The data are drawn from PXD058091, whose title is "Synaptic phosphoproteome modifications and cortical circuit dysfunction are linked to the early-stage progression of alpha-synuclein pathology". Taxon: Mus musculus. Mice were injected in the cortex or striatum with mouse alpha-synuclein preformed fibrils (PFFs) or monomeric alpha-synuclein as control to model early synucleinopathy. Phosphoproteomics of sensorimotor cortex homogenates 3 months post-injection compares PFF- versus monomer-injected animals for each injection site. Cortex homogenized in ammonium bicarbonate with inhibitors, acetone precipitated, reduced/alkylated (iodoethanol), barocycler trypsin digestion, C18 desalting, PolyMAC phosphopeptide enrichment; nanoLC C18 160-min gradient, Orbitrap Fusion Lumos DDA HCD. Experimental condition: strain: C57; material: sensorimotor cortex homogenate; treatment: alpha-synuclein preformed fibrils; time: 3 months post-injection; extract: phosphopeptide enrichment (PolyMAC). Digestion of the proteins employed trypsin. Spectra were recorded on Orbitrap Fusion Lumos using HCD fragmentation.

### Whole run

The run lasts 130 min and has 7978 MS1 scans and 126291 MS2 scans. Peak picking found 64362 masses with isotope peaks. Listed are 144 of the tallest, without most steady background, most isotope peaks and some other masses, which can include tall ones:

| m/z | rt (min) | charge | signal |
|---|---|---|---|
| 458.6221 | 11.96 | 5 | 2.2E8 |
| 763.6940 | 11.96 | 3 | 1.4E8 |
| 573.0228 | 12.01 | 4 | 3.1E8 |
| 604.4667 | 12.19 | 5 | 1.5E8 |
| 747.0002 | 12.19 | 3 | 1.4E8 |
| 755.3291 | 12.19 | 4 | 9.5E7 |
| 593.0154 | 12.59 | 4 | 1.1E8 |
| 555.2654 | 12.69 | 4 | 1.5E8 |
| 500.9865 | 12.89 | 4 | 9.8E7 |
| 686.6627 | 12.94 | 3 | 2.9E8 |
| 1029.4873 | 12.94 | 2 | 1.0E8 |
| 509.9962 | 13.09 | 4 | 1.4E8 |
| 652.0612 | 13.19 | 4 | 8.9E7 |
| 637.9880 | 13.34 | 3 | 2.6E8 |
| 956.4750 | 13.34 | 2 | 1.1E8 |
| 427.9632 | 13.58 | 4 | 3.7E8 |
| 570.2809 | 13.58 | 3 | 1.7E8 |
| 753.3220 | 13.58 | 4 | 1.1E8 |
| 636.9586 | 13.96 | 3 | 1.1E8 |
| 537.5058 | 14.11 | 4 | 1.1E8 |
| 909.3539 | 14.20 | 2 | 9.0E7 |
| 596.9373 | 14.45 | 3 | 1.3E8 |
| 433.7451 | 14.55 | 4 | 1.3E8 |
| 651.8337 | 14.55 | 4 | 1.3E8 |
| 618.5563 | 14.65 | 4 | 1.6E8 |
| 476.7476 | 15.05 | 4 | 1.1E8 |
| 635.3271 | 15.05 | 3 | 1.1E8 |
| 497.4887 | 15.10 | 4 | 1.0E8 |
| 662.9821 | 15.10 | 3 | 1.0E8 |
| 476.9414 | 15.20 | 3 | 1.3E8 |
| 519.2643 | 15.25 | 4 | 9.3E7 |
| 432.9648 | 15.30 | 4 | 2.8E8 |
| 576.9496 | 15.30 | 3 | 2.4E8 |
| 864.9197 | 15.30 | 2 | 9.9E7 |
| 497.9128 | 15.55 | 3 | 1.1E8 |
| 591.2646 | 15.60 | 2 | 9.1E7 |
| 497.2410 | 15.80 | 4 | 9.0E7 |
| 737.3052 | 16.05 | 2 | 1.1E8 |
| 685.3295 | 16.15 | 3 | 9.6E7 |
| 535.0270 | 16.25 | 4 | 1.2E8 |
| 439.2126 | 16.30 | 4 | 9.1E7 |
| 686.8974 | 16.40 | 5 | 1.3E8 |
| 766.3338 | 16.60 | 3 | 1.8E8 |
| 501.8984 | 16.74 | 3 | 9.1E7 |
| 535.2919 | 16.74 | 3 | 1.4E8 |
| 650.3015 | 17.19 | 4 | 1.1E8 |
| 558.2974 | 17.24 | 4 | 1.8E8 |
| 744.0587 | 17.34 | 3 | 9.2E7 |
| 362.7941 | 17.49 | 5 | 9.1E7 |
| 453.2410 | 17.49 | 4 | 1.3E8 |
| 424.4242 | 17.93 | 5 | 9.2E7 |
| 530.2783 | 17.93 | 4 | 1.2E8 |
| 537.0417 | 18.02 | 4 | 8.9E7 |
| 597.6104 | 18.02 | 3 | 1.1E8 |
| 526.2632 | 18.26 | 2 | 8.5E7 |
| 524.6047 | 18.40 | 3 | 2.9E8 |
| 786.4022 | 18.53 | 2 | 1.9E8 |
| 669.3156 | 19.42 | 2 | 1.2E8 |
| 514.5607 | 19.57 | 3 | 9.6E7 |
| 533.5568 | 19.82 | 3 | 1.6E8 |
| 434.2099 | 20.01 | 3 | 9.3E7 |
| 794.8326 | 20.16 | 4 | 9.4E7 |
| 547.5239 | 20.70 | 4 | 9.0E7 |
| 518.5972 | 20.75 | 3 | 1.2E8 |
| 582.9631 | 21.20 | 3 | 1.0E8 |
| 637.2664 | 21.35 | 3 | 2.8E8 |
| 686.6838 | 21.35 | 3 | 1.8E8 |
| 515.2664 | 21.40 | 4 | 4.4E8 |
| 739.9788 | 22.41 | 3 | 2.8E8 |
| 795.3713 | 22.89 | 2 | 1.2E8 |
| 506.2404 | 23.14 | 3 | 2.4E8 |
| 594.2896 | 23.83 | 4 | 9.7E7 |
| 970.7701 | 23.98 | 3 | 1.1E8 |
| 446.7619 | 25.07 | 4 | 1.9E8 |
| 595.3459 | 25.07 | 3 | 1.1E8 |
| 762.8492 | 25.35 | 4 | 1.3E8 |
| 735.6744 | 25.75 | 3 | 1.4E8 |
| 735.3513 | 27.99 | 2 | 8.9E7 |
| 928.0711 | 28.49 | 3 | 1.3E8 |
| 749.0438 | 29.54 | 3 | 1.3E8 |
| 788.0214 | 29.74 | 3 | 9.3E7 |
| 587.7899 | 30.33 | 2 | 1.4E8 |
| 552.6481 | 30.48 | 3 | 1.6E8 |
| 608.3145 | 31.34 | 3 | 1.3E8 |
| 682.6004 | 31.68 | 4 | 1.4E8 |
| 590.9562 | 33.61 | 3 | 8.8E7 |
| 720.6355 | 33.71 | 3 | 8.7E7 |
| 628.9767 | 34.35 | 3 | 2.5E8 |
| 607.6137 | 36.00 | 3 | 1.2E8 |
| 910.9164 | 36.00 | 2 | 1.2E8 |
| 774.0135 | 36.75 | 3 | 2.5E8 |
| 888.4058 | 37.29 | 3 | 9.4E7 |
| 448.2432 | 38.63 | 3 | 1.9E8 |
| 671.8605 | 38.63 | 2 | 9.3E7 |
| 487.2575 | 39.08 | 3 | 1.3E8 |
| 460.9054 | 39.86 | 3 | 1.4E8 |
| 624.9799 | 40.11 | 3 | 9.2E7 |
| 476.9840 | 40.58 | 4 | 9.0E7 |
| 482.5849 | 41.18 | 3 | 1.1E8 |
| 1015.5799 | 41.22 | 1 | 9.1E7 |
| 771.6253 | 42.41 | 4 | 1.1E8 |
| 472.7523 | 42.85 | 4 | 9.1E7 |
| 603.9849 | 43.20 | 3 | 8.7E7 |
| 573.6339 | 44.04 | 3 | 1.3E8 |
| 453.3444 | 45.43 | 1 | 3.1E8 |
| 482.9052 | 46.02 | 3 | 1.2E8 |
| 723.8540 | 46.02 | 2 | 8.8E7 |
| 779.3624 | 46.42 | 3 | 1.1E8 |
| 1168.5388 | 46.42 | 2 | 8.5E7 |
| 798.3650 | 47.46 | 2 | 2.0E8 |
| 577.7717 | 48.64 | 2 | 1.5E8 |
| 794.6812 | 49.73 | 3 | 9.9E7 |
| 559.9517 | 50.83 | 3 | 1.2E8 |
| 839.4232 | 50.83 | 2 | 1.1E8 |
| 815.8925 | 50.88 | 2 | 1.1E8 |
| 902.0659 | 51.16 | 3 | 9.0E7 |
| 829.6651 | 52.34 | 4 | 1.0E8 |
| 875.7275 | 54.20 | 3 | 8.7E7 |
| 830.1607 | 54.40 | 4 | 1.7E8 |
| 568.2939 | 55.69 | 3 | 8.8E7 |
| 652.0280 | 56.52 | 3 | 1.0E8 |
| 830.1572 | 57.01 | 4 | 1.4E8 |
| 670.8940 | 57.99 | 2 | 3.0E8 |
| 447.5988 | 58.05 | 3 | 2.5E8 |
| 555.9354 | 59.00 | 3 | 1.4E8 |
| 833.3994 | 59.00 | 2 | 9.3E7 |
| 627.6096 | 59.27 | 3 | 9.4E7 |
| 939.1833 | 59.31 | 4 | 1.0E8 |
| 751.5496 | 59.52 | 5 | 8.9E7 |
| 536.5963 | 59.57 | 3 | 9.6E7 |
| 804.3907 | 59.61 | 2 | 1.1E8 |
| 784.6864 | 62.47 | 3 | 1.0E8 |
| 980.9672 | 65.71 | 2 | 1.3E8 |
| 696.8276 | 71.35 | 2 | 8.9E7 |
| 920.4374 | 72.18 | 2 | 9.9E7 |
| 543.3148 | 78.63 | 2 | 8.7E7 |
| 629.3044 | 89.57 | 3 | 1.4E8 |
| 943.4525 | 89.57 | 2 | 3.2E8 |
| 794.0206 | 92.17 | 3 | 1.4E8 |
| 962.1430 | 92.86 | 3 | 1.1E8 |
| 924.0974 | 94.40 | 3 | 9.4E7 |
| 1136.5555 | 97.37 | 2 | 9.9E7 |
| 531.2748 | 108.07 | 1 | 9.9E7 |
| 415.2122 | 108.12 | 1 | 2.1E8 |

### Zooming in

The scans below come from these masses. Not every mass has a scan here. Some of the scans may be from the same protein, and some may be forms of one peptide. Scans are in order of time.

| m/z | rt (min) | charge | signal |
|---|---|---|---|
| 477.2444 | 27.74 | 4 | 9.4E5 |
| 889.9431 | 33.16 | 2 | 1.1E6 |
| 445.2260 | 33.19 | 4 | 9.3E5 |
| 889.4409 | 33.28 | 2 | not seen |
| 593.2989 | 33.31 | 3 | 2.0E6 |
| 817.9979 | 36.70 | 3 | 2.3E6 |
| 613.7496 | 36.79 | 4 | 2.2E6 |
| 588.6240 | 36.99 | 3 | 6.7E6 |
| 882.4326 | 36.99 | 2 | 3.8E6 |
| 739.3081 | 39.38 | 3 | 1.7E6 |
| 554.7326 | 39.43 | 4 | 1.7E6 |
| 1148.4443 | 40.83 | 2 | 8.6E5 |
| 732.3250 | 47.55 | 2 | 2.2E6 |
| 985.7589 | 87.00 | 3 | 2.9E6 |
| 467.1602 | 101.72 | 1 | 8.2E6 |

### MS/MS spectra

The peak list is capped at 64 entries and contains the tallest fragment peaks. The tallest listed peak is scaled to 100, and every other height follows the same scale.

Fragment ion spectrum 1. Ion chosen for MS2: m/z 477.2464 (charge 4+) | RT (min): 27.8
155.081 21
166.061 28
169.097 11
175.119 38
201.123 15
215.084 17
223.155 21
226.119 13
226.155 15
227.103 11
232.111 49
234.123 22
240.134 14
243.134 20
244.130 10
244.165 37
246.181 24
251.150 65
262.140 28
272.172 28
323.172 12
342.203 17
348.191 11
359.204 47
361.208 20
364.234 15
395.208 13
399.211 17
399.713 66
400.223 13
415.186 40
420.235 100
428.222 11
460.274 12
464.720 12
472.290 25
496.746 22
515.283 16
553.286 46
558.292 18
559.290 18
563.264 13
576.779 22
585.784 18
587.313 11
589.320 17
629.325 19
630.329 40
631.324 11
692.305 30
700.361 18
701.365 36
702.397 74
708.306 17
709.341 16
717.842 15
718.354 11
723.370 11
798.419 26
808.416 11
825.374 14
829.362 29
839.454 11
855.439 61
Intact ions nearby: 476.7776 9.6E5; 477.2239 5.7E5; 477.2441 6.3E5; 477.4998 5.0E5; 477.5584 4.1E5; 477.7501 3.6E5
Leading candidate: KEHKENPELVDDLSPR (99%)
Source protein: Protein piccolo (Pclo, Q9QYX7)
Peak labels: 175.119 y1, 272.172 y2, 359.204 y3, 472.290 y4, 587.313 y5, 395.208 b3, 496.746 b8(2+), 553.286 b9(2+), 717.842 b12(2+), 240.134 b2-18, 709.341 b12-17(2+)
Probable co-eluting peptide: IHLEVVDK, charge 2, m/z 476.78; its peaks: 251.150 b2, 262.140 y2, 361.208 y3, 364.234 b3, 460.274 y4, 589.320 y5

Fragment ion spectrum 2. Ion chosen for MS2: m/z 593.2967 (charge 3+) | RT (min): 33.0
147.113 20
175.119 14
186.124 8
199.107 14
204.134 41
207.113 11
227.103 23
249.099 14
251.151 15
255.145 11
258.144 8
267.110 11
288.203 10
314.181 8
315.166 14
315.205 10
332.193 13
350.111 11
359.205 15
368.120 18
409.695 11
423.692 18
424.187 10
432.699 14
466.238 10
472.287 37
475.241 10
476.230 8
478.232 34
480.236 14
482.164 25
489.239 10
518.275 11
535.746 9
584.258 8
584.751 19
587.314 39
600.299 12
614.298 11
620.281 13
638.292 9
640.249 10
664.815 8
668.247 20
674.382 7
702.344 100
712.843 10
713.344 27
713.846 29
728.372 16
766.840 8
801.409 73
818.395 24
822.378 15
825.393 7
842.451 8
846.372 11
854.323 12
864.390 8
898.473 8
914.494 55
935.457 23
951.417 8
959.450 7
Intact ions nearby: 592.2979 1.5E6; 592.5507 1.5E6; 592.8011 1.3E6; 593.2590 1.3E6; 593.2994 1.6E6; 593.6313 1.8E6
Compared with scan 1, this peptide measures about 128.09 Da lighter. The peaks in common include scan 1's y1, y3, y4 and y5. Moved by the same mass, divided by the ion's charge: that scan's b8(2+) to 432.699 (b7(2+) here), b9(2+) to 489.239 (b8(2+) here).
Leading candidate: EHKENPELVDDLSPR (99%)
Source protein: Protein piccolo (Pclo, Q9QYX7)
Peak labels: 175.119 y1, 359.205 y3, 472.287 y4, 587.314 y5, 702.344 y6, 801.409 y7, 914.494 y8, 267.110 b2, 638.292 b5, 864.390 b7, 432.699 b7(2+), 489.239 b8(2+), 255.145 y2-17, 249.099 b2-18, 620.281 b5-18, 846.372 b7-18, 423.692 b7-18(2+), 424.187 b7-17(2+), 959.450 b8-18, 480.236 b8-18(2+), 199.107 PE-28 internal, 227.103 PE internal, 258.144 KE internal
Probable co-eluting peptide: DDHNWWQGK, charge 2, m/z 593.26; its peaks: 147.113 y1, 204.134 y2, 332.193 y3, 368.120 b3, 482.164 b4, 518.275 y4, 668.247 b5, 818.395 y6, 854.323 b6

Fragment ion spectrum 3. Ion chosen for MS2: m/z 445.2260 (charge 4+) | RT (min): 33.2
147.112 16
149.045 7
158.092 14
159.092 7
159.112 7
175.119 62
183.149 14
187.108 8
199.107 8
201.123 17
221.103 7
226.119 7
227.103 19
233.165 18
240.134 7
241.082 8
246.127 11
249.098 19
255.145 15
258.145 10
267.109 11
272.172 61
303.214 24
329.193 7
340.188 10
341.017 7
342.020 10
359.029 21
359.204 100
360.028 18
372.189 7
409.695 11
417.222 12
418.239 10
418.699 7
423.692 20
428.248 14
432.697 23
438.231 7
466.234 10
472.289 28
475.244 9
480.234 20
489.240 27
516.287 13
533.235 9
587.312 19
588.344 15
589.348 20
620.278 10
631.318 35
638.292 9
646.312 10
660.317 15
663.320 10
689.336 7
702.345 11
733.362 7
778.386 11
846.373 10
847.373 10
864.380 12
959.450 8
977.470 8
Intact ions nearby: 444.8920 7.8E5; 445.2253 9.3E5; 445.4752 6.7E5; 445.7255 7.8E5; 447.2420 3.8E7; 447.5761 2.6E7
Same neutral mass as scan 2, at another charge and at about the same time. Recurring here: scan 2's b7, b7(2+), b8(2+), y1, y3, y4, y5 and y6.
Leading candidate: EHKENPELVDDLSPR (99%)
Source protein: Protein piccolo (Pclo, Q9QYX7)
Peak labels: 175.119 y1, 272.172 y2, 359.204 y3, 472.289 y4, 587.312 y5, 702.345 y6, 267.109 b2, 638.292 b5, 864.380 b7, 432.697 b7(2+), 977.470 b8, 489.240 b8(2+), 158.092 y1-17, 255.145 y2-17, 249.098 b2-18, 620.278 b5-18, 846.373 b7-18, 423.692 b7-18(2+), 959.450 b8-18, 480.234 b8-18(2+), 199.107 PE-28 internal, 201.123 LS internal, 227.103 PE internal, 240.134 KE-18 internal, 258.145 KE internal, 340.188 PEL internal, 372.189 KEN internal, 847.373 b7-18 iso1

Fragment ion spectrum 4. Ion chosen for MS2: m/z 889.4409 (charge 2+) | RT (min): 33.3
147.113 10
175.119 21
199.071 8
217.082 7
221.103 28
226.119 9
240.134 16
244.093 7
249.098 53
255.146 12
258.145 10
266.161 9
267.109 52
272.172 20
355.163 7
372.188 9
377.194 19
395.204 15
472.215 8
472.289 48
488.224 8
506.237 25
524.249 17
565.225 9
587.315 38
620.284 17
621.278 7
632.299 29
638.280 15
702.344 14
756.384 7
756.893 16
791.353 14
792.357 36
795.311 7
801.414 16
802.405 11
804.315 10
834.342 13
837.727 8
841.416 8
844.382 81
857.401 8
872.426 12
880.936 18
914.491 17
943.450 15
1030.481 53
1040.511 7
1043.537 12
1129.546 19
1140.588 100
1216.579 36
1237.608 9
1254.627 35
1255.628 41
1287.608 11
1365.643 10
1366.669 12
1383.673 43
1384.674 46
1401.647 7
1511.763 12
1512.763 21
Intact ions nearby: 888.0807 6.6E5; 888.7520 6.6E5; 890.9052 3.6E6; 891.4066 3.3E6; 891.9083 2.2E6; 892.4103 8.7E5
The same neutral mass as scan 2, in a different charge state and at about the same time. Shared peaks include scan 2's b2, y1, y4, y5, y6, y7 and y8.
Leading candidate: EHKENPELVDDLSPR (99%)
Source protein: Protein piccolo (Pclo, Q9QYX7)
Peak labels: 175.119 y1, 272.172 y2, 472.289 y4, 587.315 y5, 702.344 y6, 801.414 y7, 914.491 y8, 1043.537 y9, 1140.588 y10, 1254.627 y11, 1383.673 y12, 1511.763 y13, 756.384 y13(2+), 267.109 b2, 395.204 b3, 524.249 b4, 255.146 y2-17, 1237.608 y11-17, 249.098 b2-18, 377.194 b3-18, 506.237 b4-18, 620.284 b5-18, 1401.647 b12-18, 880.936 parent-17(2+), 240.134 KE-18 internal, 244.093 EN internal, 258.145 KE internal, 266.161 HK internal, 372.188 KEN internal, 1255.628 y11 iso1, 1384.674 y12 iso1, 1512.763 y13 iso1

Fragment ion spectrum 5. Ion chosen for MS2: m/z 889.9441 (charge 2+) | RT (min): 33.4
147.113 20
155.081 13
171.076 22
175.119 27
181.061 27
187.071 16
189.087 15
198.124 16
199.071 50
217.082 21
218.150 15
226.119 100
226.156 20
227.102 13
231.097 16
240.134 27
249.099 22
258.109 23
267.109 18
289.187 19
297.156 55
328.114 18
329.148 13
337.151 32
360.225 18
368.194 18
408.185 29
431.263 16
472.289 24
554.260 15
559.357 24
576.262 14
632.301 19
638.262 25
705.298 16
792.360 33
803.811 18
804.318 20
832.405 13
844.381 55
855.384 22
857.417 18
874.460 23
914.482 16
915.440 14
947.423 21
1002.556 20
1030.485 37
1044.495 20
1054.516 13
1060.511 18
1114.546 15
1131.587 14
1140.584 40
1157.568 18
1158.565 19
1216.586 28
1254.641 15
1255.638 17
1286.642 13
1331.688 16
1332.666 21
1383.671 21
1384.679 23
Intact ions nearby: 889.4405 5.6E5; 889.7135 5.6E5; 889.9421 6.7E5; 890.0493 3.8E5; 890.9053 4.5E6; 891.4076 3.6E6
Leading candidate: EHKENPELVDDLSPR isolated at M+1 (90%)
Source protein: Protein piccolo (Pclo, Q9QYX7)
Peak labels: 175.119 y1, 472.289 y4, 914.482 y8, 1140.584 y10, 1254.641 y11, 1383.671 y12, 267.109 b2, 249.099 b2-18, 1255.638 y11 iso1, 1384.679 y12 iso1

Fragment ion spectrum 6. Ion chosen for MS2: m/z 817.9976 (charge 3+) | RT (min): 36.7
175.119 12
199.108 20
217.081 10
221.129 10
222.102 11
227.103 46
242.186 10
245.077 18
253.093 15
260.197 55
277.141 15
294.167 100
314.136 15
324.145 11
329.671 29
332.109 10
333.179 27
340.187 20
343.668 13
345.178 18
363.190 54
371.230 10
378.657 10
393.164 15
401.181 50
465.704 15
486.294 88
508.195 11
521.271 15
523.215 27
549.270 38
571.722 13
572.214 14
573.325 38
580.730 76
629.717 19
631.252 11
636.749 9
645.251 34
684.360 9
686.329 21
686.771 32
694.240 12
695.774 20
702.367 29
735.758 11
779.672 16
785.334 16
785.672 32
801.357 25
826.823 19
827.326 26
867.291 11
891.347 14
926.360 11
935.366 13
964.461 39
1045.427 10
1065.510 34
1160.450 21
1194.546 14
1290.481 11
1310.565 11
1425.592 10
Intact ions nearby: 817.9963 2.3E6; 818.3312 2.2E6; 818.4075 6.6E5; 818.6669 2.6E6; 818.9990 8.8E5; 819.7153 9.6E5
Leading candidate: RHS(ph)WHDEDDETFDESPELK (99%)
Source protein: Protein piccolo (Pclo, Q9QYX7)
Peak labels: 260.197 y2, 486.294 y4, 573.325 y5, 702.367 y6, 964.461 y8, 1065.510 y9, 1194.546 y10, 294.167 b2, 629.717 b9(2+), 694.240 b10(2+), 242.186 y2-18, 371.230 y3-18, 684.360 y6-18, 277.141 b2-17, 363.190 b3-98, 549.270 b4-98, 686.329 b5-98, 343.668 b5-98(2+), 801.357 b6-98, 401.181 b6-98(2+), 465.704 b7-98(2+), 1045.427 b8-98, 523.215 b8-98(2+), 1160.450 b9-98, 580.730 b9-98(2+), 645.251 b10-98(2+), 695.774 b11-98(2+), 735.758 b11-18(2+), 826.823 b13-98(2+), 867.291 b13-17(2+), 891.347 b14-98(2+), 785.334 parent-98(3+), 199.108 PE-28 internal, 217.081 ES internal, 227.103 PE internal, 245.077 DE internal, 253.093 HD internal, 314.136 ESP internal, 324.145 WH internal, 332.109 DES internal, 340.187 PEL internal, 785.672 parent-98(3+) iso1, 827.326 b13-98(2+) iso1

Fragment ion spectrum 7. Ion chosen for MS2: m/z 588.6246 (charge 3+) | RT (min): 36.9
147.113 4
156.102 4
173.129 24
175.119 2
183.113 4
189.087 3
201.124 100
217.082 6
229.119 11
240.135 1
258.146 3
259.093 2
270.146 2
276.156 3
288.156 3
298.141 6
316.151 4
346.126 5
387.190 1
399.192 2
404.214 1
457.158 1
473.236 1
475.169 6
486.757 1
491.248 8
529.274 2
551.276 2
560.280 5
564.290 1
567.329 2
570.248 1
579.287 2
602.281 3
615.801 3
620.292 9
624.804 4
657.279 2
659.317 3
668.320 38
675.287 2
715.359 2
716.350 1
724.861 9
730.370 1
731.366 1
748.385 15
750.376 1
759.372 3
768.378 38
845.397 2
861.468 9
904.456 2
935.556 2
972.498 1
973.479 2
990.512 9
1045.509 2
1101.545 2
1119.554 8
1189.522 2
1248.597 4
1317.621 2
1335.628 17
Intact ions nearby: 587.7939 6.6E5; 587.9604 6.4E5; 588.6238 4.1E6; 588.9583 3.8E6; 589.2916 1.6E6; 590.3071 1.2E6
Leading candidate: DISISEEEIKESQEK (99%)
Source protein: Protein piccolo (Pclo, Q9QYX7)
Peak labels: 147.113 y1, 276.156 y2, 404.214 y3, 491.248 y4, 620.292 y5, 748.385 y6, 861.468 y7, 990.512 y8, 1119.554 y9, 560.280 y9(2+), 1248.597 y10, 624.804 y10(2+), 1335.628 y11, 668.320 y11(2+), 724.861 y12(2+), 768.378 y13(2+), 229.119 b2, 316.151 b3, 258.146 y2-18, 387.190 y3-17, 473.236 y4-18, 602.281 y5-18, 730.370 y6-18, 972.498 y8-18, 973.479 y8-17, 486.757 y8-18(2+), 1101.545 y9-18, 551.276 y9-18(2+), 615.801 y10-18(2+), 1317.621 y11-18, 659.317 y11-18(2+), 716.350 y12-17(2+), 759.372 y13-18(2+), 298.141 b3-18, 201.124 a2, 288.156 a3, 189.087 SE-28 internal, 217.082 SE internal, 259.093 EE internal, 346.126 SEE internal, 475.169 SEEE internal

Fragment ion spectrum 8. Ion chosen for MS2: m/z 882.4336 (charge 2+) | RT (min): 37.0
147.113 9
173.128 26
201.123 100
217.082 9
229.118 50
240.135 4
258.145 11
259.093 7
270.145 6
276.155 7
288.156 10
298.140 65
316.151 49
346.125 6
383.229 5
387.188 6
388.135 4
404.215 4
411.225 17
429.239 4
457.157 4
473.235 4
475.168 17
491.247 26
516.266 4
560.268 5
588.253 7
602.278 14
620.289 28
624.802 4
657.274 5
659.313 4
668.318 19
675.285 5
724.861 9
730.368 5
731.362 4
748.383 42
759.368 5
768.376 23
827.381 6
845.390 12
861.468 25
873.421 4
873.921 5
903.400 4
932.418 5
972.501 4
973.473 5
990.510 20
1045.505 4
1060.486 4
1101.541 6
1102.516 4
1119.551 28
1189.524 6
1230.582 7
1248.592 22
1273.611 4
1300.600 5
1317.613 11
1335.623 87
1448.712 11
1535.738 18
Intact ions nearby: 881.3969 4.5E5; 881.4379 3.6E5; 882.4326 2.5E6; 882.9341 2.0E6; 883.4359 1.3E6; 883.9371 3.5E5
The same neutral mass as scan 7, at another charge and at about the same time. Recurring here: scan 7's y8, y9, y10, y10(2+), y11, y11(2+), y12(2+) and y13(2+).
Leading candidate: DISISEEEIKESQEK (99%)
Source protein: Protein piccolo (Pclo, Q9QYX7)
Peak labels: 147.113 y1, 276.155 y2, 404.215 y3, 491.247 y4, 620.289 y5, 748.383 y6, 861.468 y7, 990.510 y8, 1119.551 y9, 1248.592 y10, 624.802 y10(2+), 1335.623 y11, 668.318 y11(2+), 1448.712 y12, 724.861 y12(2+), 1535.738 y13, 768.376 y13(2+), 229.118 b2, 316.151 b3, 429.239 b4, 516.266 b5, 903.400 b8, 1273.611 b11, 258.145 y2-18, 387.188 y3-17, 473.235 y4-18, 602.278 y5-18, 730.368 y6-18, 731.362 y6-17, 972.501 y8-18, 1101.541 y9-18, 1102.516 y9-17, 1230.582 y10-18, 1317.613 y11-18, 659.313 y11-18(2+), 759.368 y13-18(2+), 298.140 b3-18, 411.225 b4-18, 201.123 a2, 288.156 a3, 873.421 parent-18(2+), 873.921 parent-17(2+), 217.082 SE internal, 259.093 EE internal, 346.125 SEE internal, 388.135 EEE internal, 475.168 SEEE internal

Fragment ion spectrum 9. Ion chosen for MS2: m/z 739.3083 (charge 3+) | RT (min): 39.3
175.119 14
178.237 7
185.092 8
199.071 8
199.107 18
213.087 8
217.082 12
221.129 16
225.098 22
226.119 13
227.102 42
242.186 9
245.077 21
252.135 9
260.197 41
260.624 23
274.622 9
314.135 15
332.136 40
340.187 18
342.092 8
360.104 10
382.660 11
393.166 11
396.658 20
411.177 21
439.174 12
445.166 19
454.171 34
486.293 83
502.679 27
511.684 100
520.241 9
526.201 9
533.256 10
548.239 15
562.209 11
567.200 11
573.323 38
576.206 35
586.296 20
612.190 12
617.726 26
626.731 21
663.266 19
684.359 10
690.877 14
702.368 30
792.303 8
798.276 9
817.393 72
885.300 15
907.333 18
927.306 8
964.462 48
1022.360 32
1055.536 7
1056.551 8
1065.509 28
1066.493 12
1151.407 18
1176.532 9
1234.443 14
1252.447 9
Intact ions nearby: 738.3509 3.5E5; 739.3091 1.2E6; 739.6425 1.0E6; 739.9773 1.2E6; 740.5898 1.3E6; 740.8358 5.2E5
Relative to scan 6, the neutral mass is about 236.07 Da lighter. Shared peaks include that scan's y2, y4, y5, y6, y8 and y9. Moved by the same mass, divided by the ion's charge: that scan's b9(2+) to 511.684 (b8(2+) here), b10(2+) to 576.206 (b9(2+) here).
Leading candidate: HSWHDEDDETFDESPELK (99%)
Source protein: Protein piccolo (Pclo, Q9QYX7)
Peak labels: 260.197 y2, 486.293 y4, 573.323 y5, 702.368 y6, 817.393 y7, 964.462 y8, 1065.509 y9, 533.256 y9(2+), 225.098 b2, 411.177 b3, 548.239 b4, 274.622 b4(2+), 663.266 b5, 332.136 b5(2+), 792.303 b6, 396.658 b6(2+), 907.333 b7, 454.171 b7(2+), 1022.360 b8, 511.684 b8(2+), 1151.407 b9, 576.206 b9(2+), 1252.447 b10, 626.731 b10(2+), 242.186 y2-18, 684.359 y6-18, 1176.532 y10-18, 393.166 b3-18, 445.166 b7-18(2+), 502.679 b8-18(2+), 567.200 b9-18(2+), 1234.443 b10-18, 617.726 b10-18(2+), 520.241 a4, 185.092 SP internal, 199.071 ES-18 internal, 199.107 PE-28 internal, 217.082 ES internal, 227.102 PE internal, 245.077 DE internal, 314.135 ESP internal, 340.187 PEL internal, 342.092 DED-18 internal, 360.104 DED internal, 439.174 WHD internal, 526.201 SWHD internal

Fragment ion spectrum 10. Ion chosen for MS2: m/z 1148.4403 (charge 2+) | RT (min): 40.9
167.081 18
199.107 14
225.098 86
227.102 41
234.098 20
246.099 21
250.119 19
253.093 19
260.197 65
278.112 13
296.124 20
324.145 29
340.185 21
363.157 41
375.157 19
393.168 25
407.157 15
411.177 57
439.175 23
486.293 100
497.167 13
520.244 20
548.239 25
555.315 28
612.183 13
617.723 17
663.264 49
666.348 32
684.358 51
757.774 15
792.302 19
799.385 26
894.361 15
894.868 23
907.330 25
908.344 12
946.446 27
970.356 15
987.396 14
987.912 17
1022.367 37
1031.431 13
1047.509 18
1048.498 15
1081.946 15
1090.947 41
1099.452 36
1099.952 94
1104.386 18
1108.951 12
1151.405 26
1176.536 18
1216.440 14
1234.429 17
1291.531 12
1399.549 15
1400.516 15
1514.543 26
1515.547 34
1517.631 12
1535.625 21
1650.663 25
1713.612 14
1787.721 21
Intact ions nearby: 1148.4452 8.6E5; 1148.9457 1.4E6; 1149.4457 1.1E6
Compared with scan 9, the neutral mass is about 79.96 Da heavier. The peaks in common include scan 9's b4, b5, b6, b7, b8, b9, y2 and y4.
Leading candidate: HSWHDEDDETFDES(ph)PELK (99%)
Source protein: Protein piccolo (Pclo, Q9QYX7)
Peak labels: 260.197 y2, 486.293 y4, 225.098 b2, 411.177 b3, 548.239 b4, 663.264 b5, 792.302 b6, 907.330 b7, 1022.367 b8, 1151.405 b9, 1514.543 b12, 757.774 b12(2+), 555.315 y5-98, 684.358 y6-98, 799.385 y7-98, 946.446 y8-98, 1047.509 y9-98, 1176.536 y10-98, 1535.625 y13-98, 1650.663 y14-98, 1787.721 y15-98, 894.361 y15-98(2+), 987.396 y16-98(2+), 393.168 b3-18, 1234.429 b10-18, 617.723 b10-18(2+), 520.244 a4, 1099.452 parent-98(2+), 199.107 PE-28 internal, 227.102 PE internal, 253.093 HD internal, 324.145 WH internal, 340.185 PEL internal, 439.175 WHD internal, 894.868 y15-98(2+) iso1, 1515.547 b12 iso1

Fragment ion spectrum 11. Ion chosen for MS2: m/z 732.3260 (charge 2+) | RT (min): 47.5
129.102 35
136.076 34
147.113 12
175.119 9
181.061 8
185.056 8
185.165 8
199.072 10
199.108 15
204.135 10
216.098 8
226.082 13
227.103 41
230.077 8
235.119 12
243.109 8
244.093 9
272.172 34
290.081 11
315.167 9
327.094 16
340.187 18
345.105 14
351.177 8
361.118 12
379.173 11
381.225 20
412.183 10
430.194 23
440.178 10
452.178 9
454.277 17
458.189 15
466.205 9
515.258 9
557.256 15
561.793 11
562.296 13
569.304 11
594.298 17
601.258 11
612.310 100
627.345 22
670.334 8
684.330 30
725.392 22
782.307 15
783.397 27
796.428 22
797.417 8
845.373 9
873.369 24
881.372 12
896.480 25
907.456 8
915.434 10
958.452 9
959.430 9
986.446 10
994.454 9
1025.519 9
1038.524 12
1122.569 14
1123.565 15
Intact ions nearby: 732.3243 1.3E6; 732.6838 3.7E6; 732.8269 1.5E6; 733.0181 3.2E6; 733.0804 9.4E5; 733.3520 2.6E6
Leading candidate: ENPELVDDLS(ph)PR (99%)
Source protein: Protein piccolo (Pclo, Q9QYX7)
Peak labels: 175.119 y1, 272.172 y2, 782.307 y6, 881.372 y7, 994.454 y8, 244.093 b2, 454.277 y4-98, 569.304 y5-98, 684.330 y6-98, 783.397 y7-98, 896.480 y8-98, 1025.519 y9-98, 1122.569 y10-98, 561.793 y10-98(2+), 226.082 b2-18, 452.178 b4-18, 216.098 a2, 340.187 PEL internal, 562.296 y10-98(2+) iso1, 1123.565 y10-98 iso1
Probable co-eluting peptide: DDGGIVIC(cam)EAQNQALPSGHSK, charge 3, m/z 732.69; its peaks: 147.113 y1, 345.105 b4, 458.189 b5, 515.258 y5, 557.256 b6, 612.310 y6, 725.392 y7, 796.428 y8

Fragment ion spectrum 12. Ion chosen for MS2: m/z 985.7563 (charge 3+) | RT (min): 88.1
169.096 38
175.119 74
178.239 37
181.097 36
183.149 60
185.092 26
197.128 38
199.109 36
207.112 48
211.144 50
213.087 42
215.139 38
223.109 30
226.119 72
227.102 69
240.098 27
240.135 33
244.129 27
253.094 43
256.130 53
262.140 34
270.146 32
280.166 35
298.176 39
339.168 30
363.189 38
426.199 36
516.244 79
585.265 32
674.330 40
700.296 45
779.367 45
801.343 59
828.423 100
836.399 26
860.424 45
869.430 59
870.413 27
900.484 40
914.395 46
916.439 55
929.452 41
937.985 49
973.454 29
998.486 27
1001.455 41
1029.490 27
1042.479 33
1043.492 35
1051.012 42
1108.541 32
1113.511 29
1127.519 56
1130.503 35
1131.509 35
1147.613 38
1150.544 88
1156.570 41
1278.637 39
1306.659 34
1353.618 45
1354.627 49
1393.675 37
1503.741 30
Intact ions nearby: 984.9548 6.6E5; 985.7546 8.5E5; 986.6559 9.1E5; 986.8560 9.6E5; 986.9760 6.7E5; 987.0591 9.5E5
Leading candidate: KTTLYFDEEPELEMESLTDS(ph)PEDR isolated at M+1 (90%)
Source protein: Protein piccolo (Pclo, Q9QYX7)
Peak labels: 175.119 y1, 516.244 y4, 869.430 b7, 998.486 b8, 1127.519 b9, 1353.618 b11, 585.265 y5-98, 700.296 y6-98, 801.343 y7-98, 1001.455 y9-98, 1130.503 y10-98, 1131.509 y10-98 iso1, 1354.627 b11 iso1

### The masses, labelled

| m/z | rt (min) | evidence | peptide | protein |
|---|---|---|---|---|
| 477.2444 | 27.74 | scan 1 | KEHKENPELVDDLSPR | Pclo |
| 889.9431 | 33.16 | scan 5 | EHKENPELVDDLSPR isolated at M+1 | Pclo |
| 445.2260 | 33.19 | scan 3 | EHKENPELVDDLSPR | Pclo |
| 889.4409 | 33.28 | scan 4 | EHKENPELVDDLSPR | Pclo |
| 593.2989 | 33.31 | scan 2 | EHKENPELVDDLSPR | Pclo |
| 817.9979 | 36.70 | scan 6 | RHS(ph)WHDEDDETFDESPELK | Pclo |
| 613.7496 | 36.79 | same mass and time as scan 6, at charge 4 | RHS(ph)WHDEDDETFDESPELK | Pclo |
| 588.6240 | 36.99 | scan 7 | DISISEEEIKESQEK | Pclo |
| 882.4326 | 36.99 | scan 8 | DISISEEEIKESQEK | Pclo |
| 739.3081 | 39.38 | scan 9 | HSWHDEDDETFDESPELK | Pclo |
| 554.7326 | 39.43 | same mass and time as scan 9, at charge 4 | HSWHDEDDETFDESPELK | Pclo |
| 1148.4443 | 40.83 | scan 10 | HSWHDEDDETFDES(ph)PELK | Pclo |
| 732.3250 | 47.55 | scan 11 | ENPELVDDLS(ph)PR | Pclo |
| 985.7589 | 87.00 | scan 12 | KTTLYFDEEPELEMESLTDS(ph)PEDR isolated at M+1 | Pclo |
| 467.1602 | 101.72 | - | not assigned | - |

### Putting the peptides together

- Scans 1, 2, 3, 4, 5, 6, 7, 8, 9, 10, 11 and 12: 7 peptides of Protein piccolo (Pclo, Q9QYX7). These scans cover residues 1396-1410, 1426-1441, 1561-1579 and 1623-1646 of its 5068 residues.